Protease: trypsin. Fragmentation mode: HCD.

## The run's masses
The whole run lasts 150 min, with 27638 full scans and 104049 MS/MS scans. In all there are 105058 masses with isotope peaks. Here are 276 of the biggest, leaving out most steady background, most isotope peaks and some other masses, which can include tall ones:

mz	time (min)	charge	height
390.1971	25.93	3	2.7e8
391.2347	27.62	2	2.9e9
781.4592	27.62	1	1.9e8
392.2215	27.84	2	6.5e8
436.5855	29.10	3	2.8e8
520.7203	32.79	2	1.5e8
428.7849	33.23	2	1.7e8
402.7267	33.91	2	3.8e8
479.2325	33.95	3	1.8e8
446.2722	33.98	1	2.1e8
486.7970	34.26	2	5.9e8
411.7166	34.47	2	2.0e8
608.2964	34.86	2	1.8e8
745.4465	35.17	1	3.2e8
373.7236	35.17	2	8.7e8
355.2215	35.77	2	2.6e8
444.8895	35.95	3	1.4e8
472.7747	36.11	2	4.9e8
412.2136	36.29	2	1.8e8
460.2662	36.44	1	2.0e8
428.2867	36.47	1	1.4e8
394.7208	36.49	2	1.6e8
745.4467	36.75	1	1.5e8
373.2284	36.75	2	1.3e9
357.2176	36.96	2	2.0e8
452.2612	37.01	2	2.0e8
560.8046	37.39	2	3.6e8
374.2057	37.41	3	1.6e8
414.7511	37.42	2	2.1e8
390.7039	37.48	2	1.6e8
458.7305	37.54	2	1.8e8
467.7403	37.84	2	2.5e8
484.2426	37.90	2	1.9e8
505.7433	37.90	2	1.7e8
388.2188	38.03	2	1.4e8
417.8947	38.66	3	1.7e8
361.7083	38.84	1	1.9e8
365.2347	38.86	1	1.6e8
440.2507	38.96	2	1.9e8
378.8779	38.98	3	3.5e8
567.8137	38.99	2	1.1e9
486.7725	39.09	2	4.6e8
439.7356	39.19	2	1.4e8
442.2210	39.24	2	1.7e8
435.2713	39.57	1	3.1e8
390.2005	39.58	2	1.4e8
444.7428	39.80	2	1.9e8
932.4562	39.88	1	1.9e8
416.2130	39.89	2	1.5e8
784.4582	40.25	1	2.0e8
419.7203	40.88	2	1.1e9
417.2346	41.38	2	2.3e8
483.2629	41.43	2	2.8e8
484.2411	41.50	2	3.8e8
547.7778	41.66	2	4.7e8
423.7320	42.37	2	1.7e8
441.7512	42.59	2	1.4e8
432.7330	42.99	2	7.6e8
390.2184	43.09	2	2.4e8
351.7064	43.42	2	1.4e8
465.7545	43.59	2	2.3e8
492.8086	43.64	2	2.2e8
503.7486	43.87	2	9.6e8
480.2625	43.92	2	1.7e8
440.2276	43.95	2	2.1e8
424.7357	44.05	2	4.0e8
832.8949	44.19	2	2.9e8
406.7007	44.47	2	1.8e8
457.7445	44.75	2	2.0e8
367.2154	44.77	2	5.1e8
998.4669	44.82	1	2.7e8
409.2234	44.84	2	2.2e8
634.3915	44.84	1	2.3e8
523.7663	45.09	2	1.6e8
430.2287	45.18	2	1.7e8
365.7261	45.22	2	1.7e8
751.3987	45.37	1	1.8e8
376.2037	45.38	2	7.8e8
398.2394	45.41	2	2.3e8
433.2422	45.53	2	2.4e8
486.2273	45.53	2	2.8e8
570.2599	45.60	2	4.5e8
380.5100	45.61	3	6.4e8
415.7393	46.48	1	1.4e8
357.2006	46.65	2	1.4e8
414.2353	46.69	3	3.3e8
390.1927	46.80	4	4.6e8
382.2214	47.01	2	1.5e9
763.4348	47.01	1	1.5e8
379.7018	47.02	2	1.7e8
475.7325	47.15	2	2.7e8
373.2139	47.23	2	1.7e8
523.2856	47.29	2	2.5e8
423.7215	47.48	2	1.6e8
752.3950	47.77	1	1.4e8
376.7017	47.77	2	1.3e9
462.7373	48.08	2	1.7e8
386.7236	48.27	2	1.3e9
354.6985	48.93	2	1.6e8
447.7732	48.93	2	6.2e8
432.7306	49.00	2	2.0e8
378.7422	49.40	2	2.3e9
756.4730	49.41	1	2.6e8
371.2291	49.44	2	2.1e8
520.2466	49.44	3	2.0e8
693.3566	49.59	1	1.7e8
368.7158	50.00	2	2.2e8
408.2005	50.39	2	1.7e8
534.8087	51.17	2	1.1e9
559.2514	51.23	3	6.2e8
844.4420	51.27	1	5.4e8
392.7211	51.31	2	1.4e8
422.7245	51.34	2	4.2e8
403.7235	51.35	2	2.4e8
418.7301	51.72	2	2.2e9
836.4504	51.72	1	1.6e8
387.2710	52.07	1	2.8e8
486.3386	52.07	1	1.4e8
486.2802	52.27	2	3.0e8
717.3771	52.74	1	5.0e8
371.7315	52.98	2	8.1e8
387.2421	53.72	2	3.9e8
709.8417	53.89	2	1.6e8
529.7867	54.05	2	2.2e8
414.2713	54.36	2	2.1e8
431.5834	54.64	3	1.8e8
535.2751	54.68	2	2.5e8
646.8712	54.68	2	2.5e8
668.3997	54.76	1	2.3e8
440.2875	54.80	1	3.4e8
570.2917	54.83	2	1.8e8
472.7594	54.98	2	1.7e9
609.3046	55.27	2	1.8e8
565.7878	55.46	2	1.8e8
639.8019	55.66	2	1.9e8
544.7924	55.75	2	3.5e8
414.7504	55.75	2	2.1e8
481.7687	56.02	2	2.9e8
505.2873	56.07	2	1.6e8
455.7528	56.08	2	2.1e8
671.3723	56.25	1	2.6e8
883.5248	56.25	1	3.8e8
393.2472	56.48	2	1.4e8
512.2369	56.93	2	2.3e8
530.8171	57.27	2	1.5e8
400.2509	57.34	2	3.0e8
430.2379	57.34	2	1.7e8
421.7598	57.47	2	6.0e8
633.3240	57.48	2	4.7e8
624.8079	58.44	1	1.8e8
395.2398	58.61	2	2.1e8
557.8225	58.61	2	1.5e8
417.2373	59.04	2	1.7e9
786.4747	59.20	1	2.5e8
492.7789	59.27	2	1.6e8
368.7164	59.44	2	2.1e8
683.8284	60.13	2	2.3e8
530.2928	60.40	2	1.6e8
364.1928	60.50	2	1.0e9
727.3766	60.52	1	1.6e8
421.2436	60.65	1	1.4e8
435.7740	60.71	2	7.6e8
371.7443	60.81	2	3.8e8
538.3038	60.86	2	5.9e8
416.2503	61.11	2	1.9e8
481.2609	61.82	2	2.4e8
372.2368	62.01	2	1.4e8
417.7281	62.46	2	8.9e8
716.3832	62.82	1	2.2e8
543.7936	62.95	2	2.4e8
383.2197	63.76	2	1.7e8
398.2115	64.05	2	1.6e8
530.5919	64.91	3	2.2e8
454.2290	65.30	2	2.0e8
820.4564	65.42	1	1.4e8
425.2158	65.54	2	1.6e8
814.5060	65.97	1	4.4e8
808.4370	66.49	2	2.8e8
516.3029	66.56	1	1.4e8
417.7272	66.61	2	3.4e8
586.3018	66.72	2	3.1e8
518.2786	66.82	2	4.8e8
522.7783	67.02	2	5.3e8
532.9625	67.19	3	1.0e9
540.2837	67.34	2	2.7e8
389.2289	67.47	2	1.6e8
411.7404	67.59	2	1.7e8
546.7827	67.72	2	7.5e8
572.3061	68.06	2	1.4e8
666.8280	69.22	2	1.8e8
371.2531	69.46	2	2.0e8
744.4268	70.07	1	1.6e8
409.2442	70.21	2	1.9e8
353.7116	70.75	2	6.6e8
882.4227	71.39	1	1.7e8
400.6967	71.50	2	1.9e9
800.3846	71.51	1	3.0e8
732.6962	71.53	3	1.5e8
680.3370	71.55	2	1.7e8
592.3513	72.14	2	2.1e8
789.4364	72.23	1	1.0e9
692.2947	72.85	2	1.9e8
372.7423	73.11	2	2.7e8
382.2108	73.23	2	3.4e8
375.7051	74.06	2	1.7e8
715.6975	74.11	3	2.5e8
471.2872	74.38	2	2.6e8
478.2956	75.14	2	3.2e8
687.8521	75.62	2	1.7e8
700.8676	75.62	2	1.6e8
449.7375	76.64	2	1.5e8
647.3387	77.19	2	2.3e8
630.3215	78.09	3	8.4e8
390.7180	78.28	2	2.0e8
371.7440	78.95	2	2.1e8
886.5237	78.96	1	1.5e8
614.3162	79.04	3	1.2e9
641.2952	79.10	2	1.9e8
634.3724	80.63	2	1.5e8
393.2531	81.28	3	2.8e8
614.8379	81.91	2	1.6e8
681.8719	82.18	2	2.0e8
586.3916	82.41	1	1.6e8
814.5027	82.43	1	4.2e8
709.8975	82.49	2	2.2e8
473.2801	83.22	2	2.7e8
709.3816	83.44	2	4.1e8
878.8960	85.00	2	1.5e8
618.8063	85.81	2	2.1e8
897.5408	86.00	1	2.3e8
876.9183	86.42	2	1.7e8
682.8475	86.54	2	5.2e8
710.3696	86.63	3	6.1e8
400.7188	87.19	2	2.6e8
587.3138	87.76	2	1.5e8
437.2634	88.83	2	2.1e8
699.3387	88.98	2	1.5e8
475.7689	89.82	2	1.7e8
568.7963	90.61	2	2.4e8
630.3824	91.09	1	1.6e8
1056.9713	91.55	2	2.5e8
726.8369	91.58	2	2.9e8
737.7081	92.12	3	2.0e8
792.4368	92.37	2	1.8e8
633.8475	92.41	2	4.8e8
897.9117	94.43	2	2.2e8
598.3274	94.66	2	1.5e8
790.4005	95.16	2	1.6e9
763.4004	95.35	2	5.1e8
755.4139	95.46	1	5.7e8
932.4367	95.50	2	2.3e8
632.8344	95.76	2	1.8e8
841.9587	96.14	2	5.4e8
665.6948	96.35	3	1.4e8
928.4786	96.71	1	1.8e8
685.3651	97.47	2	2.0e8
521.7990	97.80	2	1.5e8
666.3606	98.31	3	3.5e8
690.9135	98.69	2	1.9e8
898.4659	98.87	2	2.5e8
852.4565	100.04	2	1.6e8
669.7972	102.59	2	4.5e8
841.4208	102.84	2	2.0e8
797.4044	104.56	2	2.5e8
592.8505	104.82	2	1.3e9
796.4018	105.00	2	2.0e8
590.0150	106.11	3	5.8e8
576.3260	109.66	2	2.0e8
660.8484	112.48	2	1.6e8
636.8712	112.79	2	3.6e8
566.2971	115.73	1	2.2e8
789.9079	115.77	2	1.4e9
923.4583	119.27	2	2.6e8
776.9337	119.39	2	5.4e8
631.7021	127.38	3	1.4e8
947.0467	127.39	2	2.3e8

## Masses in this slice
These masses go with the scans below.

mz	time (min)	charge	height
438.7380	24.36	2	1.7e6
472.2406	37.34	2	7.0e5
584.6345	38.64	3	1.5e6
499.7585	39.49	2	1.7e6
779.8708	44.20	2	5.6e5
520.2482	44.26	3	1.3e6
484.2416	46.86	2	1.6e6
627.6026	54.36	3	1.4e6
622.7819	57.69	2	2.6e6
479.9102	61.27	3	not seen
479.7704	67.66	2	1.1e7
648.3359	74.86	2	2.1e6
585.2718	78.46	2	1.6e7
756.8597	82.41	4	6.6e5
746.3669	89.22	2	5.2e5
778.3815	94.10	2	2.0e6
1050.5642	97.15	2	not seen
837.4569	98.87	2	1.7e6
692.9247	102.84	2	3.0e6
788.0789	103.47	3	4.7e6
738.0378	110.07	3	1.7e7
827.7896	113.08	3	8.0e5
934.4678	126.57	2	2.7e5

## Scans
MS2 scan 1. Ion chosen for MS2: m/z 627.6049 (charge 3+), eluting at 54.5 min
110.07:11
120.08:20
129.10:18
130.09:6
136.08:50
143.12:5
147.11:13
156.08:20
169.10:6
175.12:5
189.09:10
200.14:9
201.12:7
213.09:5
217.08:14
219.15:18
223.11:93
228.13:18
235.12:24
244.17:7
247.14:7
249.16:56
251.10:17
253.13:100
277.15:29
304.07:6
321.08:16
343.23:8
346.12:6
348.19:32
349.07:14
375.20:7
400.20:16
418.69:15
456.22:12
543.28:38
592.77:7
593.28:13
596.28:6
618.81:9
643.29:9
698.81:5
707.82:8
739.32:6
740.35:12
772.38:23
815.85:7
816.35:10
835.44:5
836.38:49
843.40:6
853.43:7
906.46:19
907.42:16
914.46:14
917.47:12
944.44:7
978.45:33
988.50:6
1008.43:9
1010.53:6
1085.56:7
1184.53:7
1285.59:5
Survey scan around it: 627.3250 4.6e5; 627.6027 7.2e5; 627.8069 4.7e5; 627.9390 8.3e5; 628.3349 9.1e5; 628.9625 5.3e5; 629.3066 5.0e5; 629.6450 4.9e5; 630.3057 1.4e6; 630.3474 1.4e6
Match: SYSEETSEDIFHGHDK
Certainty: very high, 99%
Ions assigned:
147.11  y1
456.22  y4
593.28  y5
740.35  y6
853.43  y7
1184.53  y10
592.77  y10(2+)
1285.59  y11
643.29  y11(2+)
707.82  y12(2+)
815.85  y14(2+)
251.10  b2
129.10  y1-H2O
130.09  y1-NH3
698.81  y12-H2O(2+)
223.11  a2
346.12  int. SEE
110.07  imm H
120.08  imm F
136.08  imm Y
816.35  y14(2+) 13C

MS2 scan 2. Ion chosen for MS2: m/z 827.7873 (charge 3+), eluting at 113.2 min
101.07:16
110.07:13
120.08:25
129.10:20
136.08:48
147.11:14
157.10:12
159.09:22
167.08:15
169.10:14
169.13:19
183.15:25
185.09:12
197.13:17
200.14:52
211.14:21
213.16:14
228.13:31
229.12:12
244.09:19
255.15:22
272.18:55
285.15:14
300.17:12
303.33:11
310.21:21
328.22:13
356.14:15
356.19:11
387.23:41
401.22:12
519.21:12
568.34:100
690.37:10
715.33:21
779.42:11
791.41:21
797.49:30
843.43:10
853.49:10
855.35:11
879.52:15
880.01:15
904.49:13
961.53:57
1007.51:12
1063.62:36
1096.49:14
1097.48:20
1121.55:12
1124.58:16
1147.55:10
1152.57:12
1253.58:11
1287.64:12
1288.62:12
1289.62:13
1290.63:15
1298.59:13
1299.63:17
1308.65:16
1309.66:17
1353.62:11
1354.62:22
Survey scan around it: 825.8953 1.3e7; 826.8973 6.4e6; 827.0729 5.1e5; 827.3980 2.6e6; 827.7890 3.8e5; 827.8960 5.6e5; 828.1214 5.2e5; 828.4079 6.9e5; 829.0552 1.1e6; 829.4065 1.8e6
Match: KNPYYDLLNPSIPIVADPPVQK
Certainty: high, 90%
Ions assigned:
147.11  y1
568.34  y5
853.49  y8
1063.62  y10
1007.51  b8
1121.55  b9
129.10  y1-H2O
1287.64  b11-H2O
1288.62  b11-NH3
310.21  int. PIV
101.07  imm Q
136.08  imm Y
1289.62  b11-NH3 13C
1290.63  b11-NH3 13C2

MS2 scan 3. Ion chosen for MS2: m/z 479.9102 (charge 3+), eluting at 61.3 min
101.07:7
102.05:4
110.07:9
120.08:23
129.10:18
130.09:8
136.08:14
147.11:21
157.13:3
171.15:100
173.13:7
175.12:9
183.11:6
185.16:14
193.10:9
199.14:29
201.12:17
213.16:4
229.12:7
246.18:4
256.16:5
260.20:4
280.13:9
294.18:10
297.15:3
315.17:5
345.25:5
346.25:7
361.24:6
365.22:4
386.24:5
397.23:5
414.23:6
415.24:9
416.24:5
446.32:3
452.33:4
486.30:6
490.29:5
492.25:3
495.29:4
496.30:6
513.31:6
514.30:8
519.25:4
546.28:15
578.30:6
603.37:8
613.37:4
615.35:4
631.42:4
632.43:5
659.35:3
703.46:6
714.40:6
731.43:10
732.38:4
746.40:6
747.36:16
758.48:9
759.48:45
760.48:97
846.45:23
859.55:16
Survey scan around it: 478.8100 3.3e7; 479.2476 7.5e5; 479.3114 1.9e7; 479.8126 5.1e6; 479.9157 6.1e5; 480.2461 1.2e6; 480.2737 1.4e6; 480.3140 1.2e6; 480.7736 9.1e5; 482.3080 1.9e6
Match: not identified

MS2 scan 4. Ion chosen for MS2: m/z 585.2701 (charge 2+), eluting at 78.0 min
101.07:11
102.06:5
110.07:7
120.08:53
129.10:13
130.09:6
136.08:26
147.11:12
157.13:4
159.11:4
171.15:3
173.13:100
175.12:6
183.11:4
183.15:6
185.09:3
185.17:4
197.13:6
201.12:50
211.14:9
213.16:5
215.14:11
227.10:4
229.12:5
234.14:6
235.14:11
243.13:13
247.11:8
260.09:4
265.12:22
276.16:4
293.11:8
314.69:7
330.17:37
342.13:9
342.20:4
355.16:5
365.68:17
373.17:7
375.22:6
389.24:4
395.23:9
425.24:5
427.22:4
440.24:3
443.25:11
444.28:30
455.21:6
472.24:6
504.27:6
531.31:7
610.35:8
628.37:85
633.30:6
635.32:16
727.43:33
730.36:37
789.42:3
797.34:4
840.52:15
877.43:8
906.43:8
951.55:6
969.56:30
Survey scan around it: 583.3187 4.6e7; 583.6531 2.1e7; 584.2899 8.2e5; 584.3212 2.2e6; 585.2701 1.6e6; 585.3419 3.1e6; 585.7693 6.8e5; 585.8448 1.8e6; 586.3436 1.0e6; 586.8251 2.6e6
Match: EYFPEDLEK
Certainty: very high, 99%
Ions assigned:
147.11  y1
276.16  y2
389.24  y3
504.27  y4
633.30  y5
730.36  y6
365.68  y6(2+)
877.43  y7
293.11  b2
129.10  y1-H2O
130.09  y1-NH3
102.06  a1
265.12  a2
342.13  int. PED
455.21  int. PEDL
120.08  imm F
136.08  imm Y
Looks chimeric with: TVEIVPSPISK, 2+, precursor 585.34. Ions: b2 201.12, y2 234.14, b3 330.17, b4 443.25, y4 444.28, y5 531.31, y6 628.37, y7 727.43, y8 840.52, y9 969.56

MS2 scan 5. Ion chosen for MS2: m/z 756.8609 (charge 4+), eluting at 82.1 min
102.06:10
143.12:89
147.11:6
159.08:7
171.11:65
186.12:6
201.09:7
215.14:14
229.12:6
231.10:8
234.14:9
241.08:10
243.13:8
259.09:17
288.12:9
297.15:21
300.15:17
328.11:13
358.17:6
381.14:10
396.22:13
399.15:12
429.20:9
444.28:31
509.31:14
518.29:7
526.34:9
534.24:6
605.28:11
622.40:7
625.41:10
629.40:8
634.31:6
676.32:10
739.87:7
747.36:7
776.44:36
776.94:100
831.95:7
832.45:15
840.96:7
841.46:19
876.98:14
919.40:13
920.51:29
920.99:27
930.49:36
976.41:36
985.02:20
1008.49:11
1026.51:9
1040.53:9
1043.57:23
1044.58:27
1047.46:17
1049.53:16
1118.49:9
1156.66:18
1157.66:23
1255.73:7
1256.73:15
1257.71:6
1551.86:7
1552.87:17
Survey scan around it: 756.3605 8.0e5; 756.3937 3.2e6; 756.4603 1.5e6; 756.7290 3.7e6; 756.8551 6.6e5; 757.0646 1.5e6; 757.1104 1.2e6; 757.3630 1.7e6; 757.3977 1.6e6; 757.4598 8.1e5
Match: EILSGFHNAGPVAGAGAASGAAAAGGDAAAEEEK
Certainty: high, 90%
Ions assigned:
147.11  y1
534.24  y4
605.28  y5
676.32  y6
747.36  y7
919.40  y9
976.41  y10
1047.46  y11
1118.49  y12
243.13  b2
1026.51  b10
739.87  b16(2+)
1008.49  b10-H2O
102.06  a1
215.14  a2

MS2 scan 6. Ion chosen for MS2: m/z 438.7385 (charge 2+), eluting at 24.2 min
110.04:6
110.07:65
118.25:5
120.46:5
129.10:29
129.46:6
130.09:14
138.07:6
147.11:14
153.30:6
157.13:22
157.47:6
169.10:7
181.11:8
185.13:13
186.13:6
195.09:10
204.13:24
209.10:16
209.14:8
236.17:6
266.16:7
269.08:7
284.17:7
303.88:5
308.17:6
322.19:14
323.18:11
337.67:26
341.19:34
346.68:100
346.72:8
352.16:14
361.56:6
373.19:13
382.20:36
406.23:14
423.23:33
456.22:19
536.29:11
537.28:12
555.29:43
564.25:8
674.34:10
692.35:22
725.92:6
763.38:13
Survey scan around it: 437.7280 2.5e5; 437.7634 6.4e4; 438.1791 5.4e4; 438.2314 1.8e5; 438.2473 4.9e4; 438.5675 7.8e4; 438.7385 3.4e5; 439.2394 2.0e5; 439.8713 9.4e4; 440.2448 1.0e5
Match: IAHVDHGK
Certainty: very high, 99%
Ions assigned:
147.11  y1
204.13  y2
341.19  y3
456.22  y4
555.29  y5
692.35  y6
346.68  y6(2+)
763.38  y7
382.20  y7(2+)
185.13  b2
322.19  b3
536.29  b5
129.10  y1-H2O
130.09  y1-NH3
186.13  y2-H2O
323.18  y3-H2O
537.28  y5-H2O
674.34  y6-H2O
337.67  y6-H2O(2+)
373.19  y7-H2O(2+)
157.13  a2
181.11  int. AH-CO
195.09  int. HG
209.10  int. AH
308.17  int. AHV
352.16  int. HVD
110.07  imm H

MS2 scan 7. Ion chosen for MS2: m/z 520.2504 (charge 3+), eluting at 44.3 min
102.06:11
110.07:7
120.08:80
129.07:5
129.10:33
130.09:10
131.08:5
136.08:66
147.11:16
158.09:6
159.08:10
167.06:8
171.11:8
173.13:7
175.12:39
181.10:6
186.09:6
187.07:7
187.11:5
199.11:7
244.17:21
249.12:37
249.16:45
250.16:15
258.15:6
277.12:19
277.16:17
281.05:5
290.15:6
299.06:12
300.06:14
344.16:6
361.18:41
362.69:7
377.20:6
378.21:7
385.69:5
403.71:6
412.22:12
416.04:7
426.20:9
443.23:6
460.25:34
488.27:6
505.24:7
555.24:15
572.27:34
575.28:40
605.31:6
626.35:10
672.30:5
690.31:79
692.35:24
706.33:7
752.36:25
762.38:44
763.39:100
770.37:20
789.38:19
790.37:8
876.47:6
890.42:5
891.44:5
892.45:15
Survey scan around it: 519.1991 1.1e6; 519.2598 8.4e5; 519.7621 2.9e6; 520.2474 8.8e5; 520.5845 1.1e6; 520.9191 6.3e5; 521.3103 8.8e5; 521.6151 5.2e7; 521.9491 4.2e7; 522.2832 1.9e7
Match: KEANEPTVDDVADR
Certainty: very high, 99%
Ions assigned:
175.12  y1
290.15  y2
361.18  y3
181.10  y3(2+)
460.25  y4
575.28  y5
690.31  y6
789.38  y7
890.42  y8
258.15  b2
443.23  b4
572.27  b5
770.37  b7
385.69  b7(2+)
158.09  y1-NH3
344.16  y3-NH3
672.30  y6-H2O
426.20  b4-NH3
555.24  b5-NH3
752.36  b7-H2O
102.06  imm E

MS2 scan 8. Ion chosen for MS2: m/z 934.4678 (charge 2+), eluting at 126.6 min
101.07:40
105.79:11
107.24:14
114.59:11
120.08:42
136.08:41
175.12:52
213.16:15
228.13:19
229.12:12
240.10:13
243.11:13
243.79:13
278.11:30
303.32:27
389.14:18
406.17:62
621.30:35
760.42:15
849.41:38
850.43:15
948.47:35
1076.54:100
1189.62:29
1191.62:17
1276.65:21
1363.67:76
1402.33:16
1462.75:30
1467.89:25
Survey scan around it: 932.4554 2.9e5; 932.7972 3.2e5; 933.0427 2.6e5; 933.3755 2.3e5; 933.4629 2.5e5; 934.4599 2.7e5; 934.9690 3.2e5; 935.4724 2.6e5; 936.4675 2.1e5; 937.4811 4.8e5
Match: YNQVSSLGAVLDMVTDR
Certainty: very high, 99%
Ions assigned:
175.12  y1
621.30  y5
948.47  y8
1076.54  y10
1189.62  y11
1276.65  y12
1462.75  y14
278.11  b2
406.17  b3
849.41  b8
389.14  b3-NH3
213.16  int. VL
228.13  int. QV
229.12  int. LD
243.11  int. NQ
101.07  imm Q
136.08  imm Y

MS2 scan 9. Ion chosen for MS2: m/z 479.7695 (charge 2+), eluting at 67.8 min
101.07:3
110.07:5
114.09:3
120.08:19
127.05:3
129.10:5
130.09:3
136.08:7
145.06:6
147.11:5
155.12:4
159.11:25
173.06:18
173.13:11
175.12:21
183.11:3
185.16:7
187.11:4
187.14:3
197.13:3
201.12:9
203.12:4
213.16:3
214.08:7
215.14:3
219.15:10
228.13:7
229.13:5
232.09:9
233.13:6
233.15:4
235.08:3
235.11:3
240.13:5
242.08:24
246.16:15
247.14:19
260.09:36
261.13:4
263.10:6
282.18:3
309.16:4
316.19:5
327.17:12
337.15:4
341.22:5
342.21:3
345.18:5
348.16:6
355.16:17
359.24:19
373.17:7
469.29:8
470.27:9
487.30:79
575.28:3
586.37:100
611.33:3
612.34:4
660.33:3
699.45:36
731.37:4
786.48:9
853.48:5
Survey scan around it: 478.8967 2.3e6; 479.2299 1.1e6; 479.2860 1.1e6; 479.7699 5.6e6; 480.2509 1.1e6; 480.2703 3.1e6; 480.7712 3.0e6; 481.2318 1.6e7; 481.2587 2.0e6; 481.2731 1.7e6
Match: DGSLVQIAR
Certainty: very high, 99%
Ions assigned:
175.12  y1
246.16  y2
359.24  y3
487.30  y4
586.37  y5
699.45  y6
786.48  y7
173.06  b2
260.09  b3
373.17  b4
229.13  y2-NH3
342.21  y3-NH3
469.29  y4-H2O
470.27  y4-NH3
242.08  b3-H2O
355.16  b4-H2O
145.06  a2
232.09  a3
345.18  a4
173.13  int. SL-CO
183.11  int. SL-H2O
185.16  int. LV-CO
201.12  int. SL
213.16  int. LV
228.13  int. VQ
341.22  int. LVQ
101.07  imm Q

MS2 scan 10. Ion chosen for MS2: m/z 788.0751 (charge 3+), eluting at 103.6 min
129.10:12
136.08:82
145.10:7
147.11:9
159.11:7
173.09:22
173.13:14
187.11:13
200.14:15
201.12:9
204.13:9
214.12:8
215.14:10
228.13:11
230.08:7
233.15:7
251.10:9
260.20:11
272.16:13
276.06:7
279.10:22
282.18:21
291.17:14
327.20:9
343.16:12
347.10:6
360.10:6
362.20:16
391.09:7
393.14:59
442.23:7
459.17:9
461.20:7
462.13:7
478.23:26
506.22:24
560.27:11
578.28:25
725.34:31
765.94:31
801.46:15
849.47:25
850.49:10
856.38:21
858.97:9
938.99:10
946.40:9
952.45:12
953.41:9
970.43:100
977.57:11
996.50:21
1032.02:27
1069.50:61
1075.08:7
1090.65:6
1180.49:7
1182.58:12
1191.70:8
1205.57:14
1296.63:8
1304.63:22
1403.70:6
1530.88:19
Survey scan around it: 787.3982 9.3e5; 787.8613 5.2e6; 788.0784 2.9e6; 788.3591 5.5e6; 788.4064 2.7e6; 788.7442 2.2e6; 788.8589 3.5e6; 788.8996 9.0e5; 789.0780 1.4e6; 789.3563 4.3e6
Match: VSIADC(cam)DAPELTIKPSYIELK
Certainty: very high, 99%
Ions assigned:
147.11  y1
260.20  y2
849.47  y7
977.57  y8
1090.65  y9
1191.70  y10
1530.88  y13
765.94  y13(2+)
801.46  y14(2+)
858.97  y15(2+)
938.99  y16(2+)
996.50  y17(2+)
1032.02  y18(2+)
187.11  b2
129.10  y1-H2O
282.18  b3-H2O
159.11  a2
272.16  int. SIA
347.10  int. ADC(cam)
391.09  int. DC(cam)D
462.13  int. ADC(cam)D
136.08  imm Y

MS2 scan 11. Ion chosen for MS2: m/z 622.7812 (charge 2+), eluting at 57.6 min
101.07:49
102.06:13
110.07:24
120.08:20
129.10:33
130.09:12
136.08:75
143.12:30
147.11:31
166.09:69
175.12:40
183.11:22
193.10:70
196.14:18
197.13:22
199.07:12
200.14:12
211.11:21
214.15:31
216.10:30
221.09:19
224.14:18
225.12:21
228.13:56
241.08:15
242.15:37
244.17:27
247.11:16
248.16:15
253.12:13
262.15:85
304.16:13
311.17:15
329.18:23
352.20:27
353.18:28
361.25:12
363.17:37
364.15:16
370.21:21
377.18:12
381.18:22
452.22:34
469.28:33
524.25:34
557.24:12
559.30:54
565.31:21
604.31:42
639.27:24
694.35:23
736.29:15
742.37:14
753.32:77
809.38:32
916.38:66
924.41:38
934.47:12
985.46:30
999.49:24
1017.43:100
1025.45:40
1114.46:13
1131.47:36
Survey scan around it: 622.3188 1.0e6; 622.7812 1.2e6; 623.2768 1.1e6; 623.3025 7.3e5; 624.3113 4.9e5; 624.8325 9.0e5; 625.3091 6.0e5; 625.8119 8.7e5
Match: no confident match

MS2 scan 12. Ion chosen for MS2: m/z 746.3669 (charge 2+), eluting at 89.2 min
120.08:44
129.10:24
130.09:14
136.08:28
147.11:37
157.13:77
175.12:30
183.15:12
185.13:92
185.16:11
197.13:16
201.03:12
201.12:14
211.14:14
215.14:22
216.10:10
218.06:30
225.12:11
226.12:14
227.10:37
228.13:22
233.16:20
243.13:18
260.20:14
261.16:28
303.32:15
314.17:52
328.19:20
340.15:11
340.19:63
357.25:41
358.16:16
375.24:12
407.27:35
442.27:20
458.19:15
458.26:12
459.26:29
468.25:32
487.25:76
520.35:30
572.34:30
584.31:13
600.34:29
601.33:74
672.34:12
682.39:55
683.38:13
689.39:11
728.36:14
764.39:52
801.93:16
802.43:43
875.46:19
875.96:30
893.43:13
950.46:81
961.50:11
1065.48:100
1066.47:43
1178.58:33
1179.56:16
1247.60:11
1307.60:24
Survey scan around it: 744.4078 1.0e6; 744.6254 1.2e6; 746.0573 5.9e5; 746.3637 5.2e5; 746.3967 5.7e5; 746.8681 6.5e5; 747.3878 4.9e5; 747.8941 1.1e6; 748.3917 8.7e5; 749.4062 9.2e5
Match: ALELDGEYPESLR
Certainty: very high, 99%
Ions assigned:
175.12  y1
375.24  y3
601.33  y5
764.39  y6
893.43  y7
950.46  y8
1065.48  y9
1178.58  y10
1307.60  y11
185.13  b2
314.17  b3
487.25  y4-NH3
584.31  y5-NH3
157.13  a2
201.12  int. SL
215.14  int. LE-CO
225.12  int. LE-H2O
227.10  int. PE
243.13  int. LE
340.15  int. ELD-H2O
358.16  int. ELD
136.08  imm Y

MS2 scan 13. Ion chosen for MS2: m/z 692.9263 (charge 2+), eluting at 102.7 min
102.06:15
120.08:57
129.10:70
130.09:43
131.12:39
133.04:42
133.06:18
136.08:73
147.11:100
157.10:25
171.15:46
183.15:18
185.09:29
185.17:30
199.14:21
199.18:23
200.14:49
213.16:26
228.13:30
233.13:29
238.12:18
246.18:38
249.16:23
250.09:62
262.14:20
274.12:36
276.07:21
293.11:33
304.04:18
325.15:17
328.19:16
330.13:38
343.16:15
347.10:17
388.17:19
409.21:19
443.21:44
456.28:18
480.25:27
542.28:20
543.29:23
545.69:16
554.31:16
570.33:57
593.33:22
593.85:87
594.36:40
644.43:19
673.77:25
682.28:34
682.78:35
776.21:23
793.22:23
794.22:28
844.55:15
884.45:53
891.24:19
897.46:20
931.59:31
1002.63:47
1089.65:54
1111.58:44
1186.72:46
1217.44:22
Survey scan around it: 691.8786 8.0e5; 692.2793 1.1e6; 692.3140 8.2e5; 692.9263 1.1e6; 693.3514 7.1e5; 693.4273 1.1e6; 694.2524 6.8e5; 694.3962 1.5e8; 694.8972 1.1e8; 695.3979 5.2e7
Match: VVPSASSLVITALK
Certainty: very high, 99%
Ions assigned:
147.11  y1
644.43  y6
844.55  y8
931.59  y9
1002.63  y10
1089.65  y11
1186.72  y12
593.85  y12(2+)
199.14  b2
129.10  y1-H2O
130.09  y1-NH3
171.15  a2
343.16  int. PSAS

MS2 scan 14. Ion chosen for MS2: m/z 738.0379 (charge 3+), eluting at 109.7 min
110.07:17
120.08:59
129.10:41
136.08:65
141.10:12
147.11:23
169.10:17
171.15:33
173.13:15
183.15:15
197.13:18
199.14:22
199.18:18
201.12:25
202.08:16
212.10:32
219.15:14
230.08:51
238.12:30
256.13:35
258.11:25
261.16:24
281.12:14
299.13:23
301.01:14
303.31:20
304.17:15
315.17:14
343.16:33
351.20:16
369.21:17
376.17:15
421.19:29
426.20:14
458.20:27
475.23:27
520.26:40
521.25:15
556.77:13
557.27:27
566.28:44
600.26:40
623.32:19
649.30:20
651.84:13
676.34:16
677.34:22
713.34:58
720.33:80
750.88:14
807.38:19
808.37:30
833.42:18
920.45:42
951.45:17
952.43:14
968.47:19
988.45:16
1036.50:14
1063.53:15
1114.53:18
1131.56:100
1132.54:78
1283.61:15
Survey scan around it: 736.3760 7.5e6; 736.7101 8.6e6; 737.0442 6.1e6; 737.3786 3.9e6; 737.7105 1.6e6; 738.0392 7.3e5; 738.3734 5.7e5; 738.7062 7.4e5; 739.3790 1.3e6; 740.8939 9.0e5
Match: NDLGAEIPASLPNSLAEVC(cam)NK
Certainty: very high, 99%
Ions assigned:
147.11  y1
261.16  y2
421.19  y3
520.26  y4
649.30  y5
720.33  y6
833.42  y7
920.45  y8
1131.56  y10
566.28  y10(2+)
230.08  b2
343.16  b3
600.26  b6
713.34  b7
968.47  b10
129.10  y1-H2O
1114.53  y10-NH3
557.27  y10-H2O(2+)
951.45  b10-NH3
1063.53  b11-H2O
202.08  a2
315.17  a3
141.10  int. PA-CO
169.10  int. PA
173.13  int. SL-CO
201.12  int. SL
212.10  int. PN
238.12  int. PAS-H2O
256.13  int. PAS
258.11  int. GAE
299.13  int. PNS
369.21  int. IPAS

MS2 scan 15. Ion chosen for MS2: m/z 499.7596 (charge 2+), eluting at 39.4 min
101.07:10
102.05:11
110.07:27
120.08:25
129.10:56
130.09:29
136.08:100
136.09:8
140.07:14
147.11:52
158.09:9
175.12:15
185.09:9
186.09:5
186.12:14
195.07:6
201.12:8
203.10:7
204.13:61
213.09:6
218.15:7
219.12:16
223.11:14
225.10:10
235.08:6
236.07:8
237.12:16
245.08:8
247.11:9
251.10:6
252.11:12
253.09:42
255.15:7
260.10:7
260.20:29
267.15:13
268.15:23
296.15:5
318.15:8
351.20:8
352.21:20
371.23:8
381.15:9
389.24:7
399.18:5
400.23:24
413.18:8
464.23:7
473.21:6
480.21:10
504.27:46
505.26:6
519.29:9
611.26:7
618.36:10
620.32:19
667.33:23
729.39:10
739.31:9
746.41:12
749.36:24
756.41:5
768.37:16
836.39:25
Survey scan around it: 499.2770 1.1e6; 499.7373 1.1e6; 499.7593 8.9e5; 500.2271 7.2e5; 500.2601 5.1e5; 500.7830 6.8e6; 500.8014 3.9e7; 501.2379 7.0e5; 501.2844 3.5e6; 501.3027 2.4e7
Match: DHQVMQLK
Certainty: very high, 99%
Ions assigned:
147.11  y1
260.20  y2
519.29  y4
618.36  y5
746.41  y6
253.09  b2
381.15  b3
480.21  b4
611.26  b5
739.31  b6
129.10  y1-H2O
130.09  y1-NH3
371.23  y3-NH3
729.39  y6-NH3
235.08  b2-H2O
225.10  a2
101.07  imm Q
110.07  imm H

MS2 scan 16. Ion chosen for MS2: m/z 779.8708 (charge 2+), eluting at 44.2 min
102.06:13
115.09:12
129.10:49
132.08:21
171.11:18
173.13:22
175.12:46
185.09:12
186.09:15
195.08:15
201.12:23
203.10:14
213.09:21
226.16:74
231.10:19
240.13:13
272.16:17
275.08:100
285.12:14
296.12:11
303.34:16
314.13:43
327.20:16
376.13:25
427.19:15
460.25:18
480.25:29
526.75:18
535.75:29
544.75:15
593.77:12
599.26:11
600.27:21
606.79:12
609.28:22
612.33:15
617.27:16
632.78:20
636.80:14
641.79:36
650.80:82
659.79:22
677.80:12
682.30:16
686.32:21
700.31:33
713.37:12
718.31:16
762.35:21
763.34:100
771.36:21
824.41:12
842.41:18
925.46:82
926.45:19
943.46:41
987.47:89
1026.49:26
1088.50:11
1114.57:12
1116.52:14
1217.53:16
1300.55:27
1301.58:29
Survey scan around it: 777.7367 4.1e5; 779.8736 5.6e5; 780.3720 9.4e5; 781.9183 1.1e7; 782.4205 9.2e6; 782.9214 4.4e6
Match: KEANEPTVDDVADR
Certainty: high, 90%
Ions assigned:
175.12  y1
460.25  y4
987.47  y9
1116.52  y10
1301.58  y12
606.79  y11-H2O(2+)
240.13  b2-H2O
771.36  prec-NH3(2+)
102.06  imm E

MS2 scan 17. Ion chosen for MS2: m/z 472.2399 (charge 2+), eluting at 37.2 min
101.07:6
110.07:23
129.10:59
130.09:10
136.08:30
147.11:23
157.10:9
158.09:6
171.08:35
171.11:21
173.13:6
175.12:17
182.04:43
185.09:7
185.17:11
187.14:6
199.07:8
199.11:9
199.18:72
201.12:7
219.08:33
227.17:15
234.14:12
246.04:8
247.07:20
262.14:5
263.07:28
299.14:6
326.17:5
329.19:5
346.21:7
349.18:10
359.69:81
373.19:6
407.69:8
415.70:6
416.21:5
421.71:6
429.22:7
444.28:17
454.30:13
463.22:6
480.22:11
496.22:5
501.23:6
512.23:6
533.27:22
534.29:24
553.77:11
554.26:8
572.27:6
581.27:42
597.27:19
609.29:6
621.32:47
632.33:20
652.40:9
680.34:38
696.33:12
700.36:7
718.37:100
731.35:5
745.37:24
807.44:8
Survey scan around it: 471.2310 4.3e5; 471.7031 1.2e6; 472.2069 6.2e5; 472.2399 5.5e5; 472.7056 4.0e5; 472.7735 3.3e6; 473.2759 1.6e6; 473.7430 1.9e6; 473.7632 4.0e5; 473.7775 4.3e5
Match: TPPLDADSK
Certainty: low, 55%
Ions assigned:
147.11  y1
234.14  y2
745.37  y7
373.19  y7(2+)
421.71  y8(2+)
199.11  b2
129.10  y1-H2O
130.09  y1-NH3
171.11  a2

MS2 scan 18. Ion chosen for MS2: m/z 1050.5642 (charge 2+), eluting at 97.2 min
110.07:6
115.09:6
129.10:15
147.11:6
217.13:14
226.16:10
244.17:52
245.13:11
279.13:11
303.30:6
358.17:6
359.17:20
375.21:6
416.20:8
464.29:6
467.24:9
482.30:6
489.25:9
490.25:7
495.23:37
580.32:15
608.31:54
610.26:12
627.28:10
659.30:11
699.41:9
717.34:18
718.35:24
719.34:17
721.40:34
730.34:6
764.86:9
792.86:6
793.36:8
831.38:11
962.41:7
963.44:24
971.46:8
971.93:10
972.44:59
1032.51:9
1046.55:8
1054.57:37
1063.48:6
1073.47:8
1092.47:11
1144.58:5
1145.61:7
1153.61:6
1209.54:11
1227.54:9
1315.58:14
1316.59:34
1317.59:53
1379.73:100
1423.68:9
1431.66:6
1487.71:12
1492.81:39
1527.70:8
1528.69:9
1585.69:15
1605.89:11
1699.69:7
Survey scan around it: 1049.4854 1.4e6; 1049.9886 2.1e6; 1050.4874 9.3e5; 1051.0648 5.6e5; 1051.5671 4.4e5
Match: TQQHILPEVPPVENFPVR
Certainty: high, 85%
Ions assigned:
1054.57  y9
1153.61  y10
1379.73  y12
1492.81  y13
1605.89  y14
358.17  b3
495.23  b4
608.31  b5
721.40  b6
1046.55  b9
580.32  a5
359.17  int. NFP
110.07  imm H

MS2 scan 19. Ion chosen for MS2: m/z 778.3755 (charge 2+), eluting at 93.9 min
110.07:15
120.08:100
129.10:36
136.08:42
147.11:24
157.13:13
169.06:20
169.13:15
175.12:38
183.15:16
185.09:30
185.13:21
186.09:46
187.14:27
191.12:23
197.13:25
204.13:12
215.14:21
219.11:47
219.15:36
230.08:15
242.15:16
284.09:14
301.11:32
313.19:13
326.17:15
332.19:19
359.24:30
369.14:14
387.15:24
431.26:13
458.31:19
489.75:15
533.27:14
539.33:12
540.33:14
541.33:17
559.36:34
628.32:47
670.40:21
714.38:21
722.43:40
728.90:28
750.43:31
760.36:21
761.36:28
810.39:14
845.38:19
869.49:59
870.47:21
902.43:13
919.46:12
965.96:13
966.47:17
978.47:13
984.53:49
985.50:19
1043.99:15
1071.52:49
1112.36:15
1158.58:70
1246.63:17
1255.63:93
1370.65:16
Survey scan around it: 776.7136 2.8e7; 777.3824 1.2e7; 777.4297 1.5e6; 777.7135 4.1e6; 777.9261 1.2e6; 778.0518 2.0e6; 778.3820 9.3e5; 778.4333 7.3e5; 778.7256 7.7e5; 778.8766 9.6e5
Match: ANDPSSDFYTVALR
Certainty: very high, 99%
Ions assigned:
175.12  y1
359.24  y3
458.31  y4
559.36  y5
722.43  y6
869.49  y7
1158.58  y10
1255.63  y11
628.32  y11(2+)
1370.65  y12
186.09  b2
301.11  b3
169.06  b2-NH3
284.09  b3-NH3
157.13  int. AL-CO
185.09  int. PS
185.13  int. AL
230.08  int. ND
387.15  int. DPSS
120.08  imm F
136.08  imm Y

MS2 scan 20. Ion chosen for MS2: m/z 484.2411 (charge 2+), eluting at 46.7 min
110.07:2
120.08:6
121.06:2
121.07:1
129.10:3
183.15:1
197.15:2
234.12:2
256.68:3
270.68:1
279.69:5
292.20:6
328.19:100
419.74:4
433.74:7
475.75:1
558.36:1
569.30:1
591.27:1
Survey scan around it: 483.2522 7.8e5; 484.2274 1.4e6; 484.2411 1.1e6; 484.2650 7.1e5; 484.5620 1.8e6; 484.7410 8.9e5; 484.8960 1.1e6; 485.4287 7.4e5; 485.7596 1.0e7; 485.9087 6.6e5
Match: NFHHGDKL
Certainty: low, 60%
Ions assigned:
569.30  y5
234.12  a2
110.07  imm H
120.08  imm F

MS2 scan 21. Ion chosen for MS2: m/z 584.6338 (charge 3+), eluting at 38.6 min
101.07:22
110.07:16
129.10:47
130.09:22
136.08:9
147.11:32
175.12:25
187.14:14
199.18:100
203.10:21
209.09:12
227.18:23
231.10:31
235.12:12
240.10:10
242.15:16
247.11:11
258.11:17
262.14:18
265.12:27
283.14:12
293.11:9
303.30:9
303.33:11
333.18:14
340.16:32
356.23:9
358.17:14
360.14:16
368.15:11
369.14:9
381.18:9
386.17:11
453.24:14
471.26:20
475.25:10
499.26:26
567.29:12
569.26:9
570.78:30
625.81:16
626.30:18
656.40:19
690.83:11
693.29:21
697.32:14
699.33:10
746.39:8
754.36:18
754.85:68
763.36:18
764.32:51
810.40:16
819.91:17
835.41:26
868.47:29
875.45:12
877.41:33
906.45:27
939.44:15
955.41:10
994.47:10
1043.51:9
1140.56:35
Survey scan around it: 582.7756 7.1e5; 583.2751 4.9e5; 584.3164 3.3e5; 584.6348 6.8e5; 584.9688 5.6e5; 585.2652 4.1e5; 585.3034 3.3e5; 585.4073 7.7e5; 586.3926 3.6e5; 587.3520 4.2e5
Match: IIQEQPHATSTAAAADK
Certainty: very high, 99%
Ions assigned:
147.11  y1
262.14  y2
333.18  y3
475.25  y5
835.41  y9
906.45  y10
1043.51  y11
1140.56  y12
570.78  y12(2+)
699.33  y14(2+)
763.36  y15(2+)
819.91  y16(2+)
227.18  b2
129.10  y1-H2O
130.09  y1-NH3
625.81  y13-H2O(2+)
626.30  y13-NH3(2+)
690.83  y14-NH3(2+)
754.36  y15-H2O(2+)
754.85  y15-NH3(2+)
199.18  a2
235.12  int. PH
240.10  int. QE-H2O
242.15  int. IQ
258.11  int. QE
368.15  int. QEQ-H2O
386.17  int. QEQ
101.07  imm Q
110.07  imm H
Looks chimeric with: TEELQTSSM(ox)K, 2+, precursor 585.27. Ions: b2 231.10, b3 360.14, y3 381.18, y5 569.26, y6 697.32, y7 810.40, y8 939.44

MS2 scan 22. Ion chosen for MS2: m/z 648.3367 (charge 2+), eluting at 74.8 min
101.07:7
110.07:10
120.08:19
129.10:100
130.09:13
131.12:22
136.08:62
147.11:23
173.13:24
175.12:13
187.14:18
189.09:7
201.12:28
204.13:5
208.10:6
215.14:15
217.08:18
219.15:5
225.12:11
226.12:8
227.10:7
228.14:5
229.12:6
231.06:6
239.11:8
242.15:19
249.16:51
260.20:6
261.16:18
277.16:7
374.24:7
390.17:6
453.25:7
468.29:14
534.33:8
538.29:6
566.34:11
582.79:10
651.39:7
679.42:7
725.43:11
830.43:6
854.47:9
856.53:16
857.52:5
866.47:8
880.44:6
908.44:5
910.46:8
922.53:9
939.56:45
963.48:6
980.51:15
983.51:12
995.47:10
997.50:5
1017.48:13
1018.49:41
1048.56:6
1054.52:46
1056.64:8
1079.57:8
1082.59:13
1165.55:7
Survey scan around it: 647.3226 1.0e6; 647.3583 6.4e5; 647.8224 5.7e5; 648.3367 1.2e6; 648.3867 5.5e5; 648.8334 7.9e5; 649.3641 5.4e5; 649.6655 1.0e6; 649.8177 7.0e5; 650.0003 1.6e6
Match: SEVNNTLSYLR
Certainty: high, 90%
Other possibilities: LQGSFNPEYIK [very low, 5%]
Ions assigned (top candidate):
175.12  y1
538.29  y4
651.39  y5
866.47  y7
980.51  y8
1079.57  y9
217.08  b2
963.48  y8-NH3
189.09  a2
136.08  imm Y

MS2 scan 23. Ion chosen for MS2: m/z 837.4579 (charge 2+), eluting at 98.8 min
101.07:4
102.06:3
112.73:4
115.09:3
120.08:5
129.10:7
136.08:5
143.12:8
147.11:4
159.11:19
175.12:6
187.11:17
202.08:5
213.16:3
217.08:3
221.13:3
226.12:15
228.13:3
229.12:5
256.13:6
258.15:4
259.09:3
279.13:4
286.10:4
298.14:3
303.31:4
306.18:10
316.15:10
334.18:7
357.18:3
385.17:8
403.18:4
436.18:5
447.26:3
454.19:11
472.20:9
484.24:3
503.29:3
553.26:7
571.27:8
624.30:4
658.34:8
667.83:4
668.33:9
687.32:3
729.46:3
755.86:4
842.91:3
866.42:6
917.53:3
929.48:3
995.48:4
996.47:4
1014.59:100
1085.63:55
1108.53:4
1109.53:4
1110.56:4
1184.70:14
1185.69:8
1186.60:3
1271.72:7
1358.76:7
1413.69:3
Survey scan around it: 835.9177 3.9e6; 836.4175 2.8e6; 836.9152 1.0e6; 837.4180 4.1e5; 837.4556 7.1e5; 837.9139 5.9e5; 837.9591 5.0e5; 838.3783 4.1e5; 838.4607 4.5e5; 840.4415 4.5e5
Match: SVESSVAPSTIINTLR
Certainty: very high, 99%
Ions assigned:
175.12  y1
503.29  y4
729.46  y6
917.53  y8
1014.59  y9
1085.63  y10
1184.70  y11
1271.72  y12
1358.76  y13
187.11  b2
316.15  b3
403.18  b4
298.14  b3-H2O
385.17  b4-H2O
472.20  b5-H2O
571.27  b6-H2O
159.11  a2
217.08  int. ES
228.13  int. IN
229.12  int. VE
256.13  int. APS
258.15  int. SVA
357.18  int. APST
102.06  imm E

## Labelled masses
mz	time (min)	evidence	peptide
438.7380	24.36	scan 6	IAHVDHGK
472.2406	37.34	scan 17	TPPLDADSK (uncertain)
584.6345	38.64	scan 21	IIQEQPHATSTAAAADK
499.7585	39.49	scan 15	DHQVMQLK
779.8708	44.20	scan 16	KEANEPTVDDVADR
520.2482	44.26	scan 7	KEANEPTVDDVADR
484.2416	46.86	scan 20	NFHHGDKL (uncertain)
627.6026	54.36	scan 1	SYSEETSEDIFHGHDK
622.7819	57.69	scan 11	unlabelled
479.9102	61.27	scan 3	unlabelled
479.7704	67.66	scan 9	DGSLVQIAR
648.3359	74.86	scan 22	SEVNNTLSYLR
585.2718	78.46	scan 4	EYFPEDLEK
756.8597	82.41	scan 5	EILSGFHNAGPVAGAGAASGAAAAGGDAAAEEEK
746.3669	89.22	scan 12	ALELDGEYPESLR
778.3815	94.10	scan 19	ANDPSSDFYTVALR
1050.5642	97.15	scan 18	TQQHILPEVPPVENFPVR
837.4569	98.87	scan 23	SVESSVAPSTIINTLR
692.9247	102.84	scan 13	VVPSASSLVITALK
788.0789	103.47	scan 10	VSIADC(cam)DAPELTIKPSYIELK
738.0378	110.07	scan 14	NDLGAEIPASLPNSLAEVC(cam)NK
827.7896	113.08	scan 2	KNPYYDLLNPSIPIVADPPVQK
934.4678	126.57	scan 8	YNQVSSLGAVLDMVTDR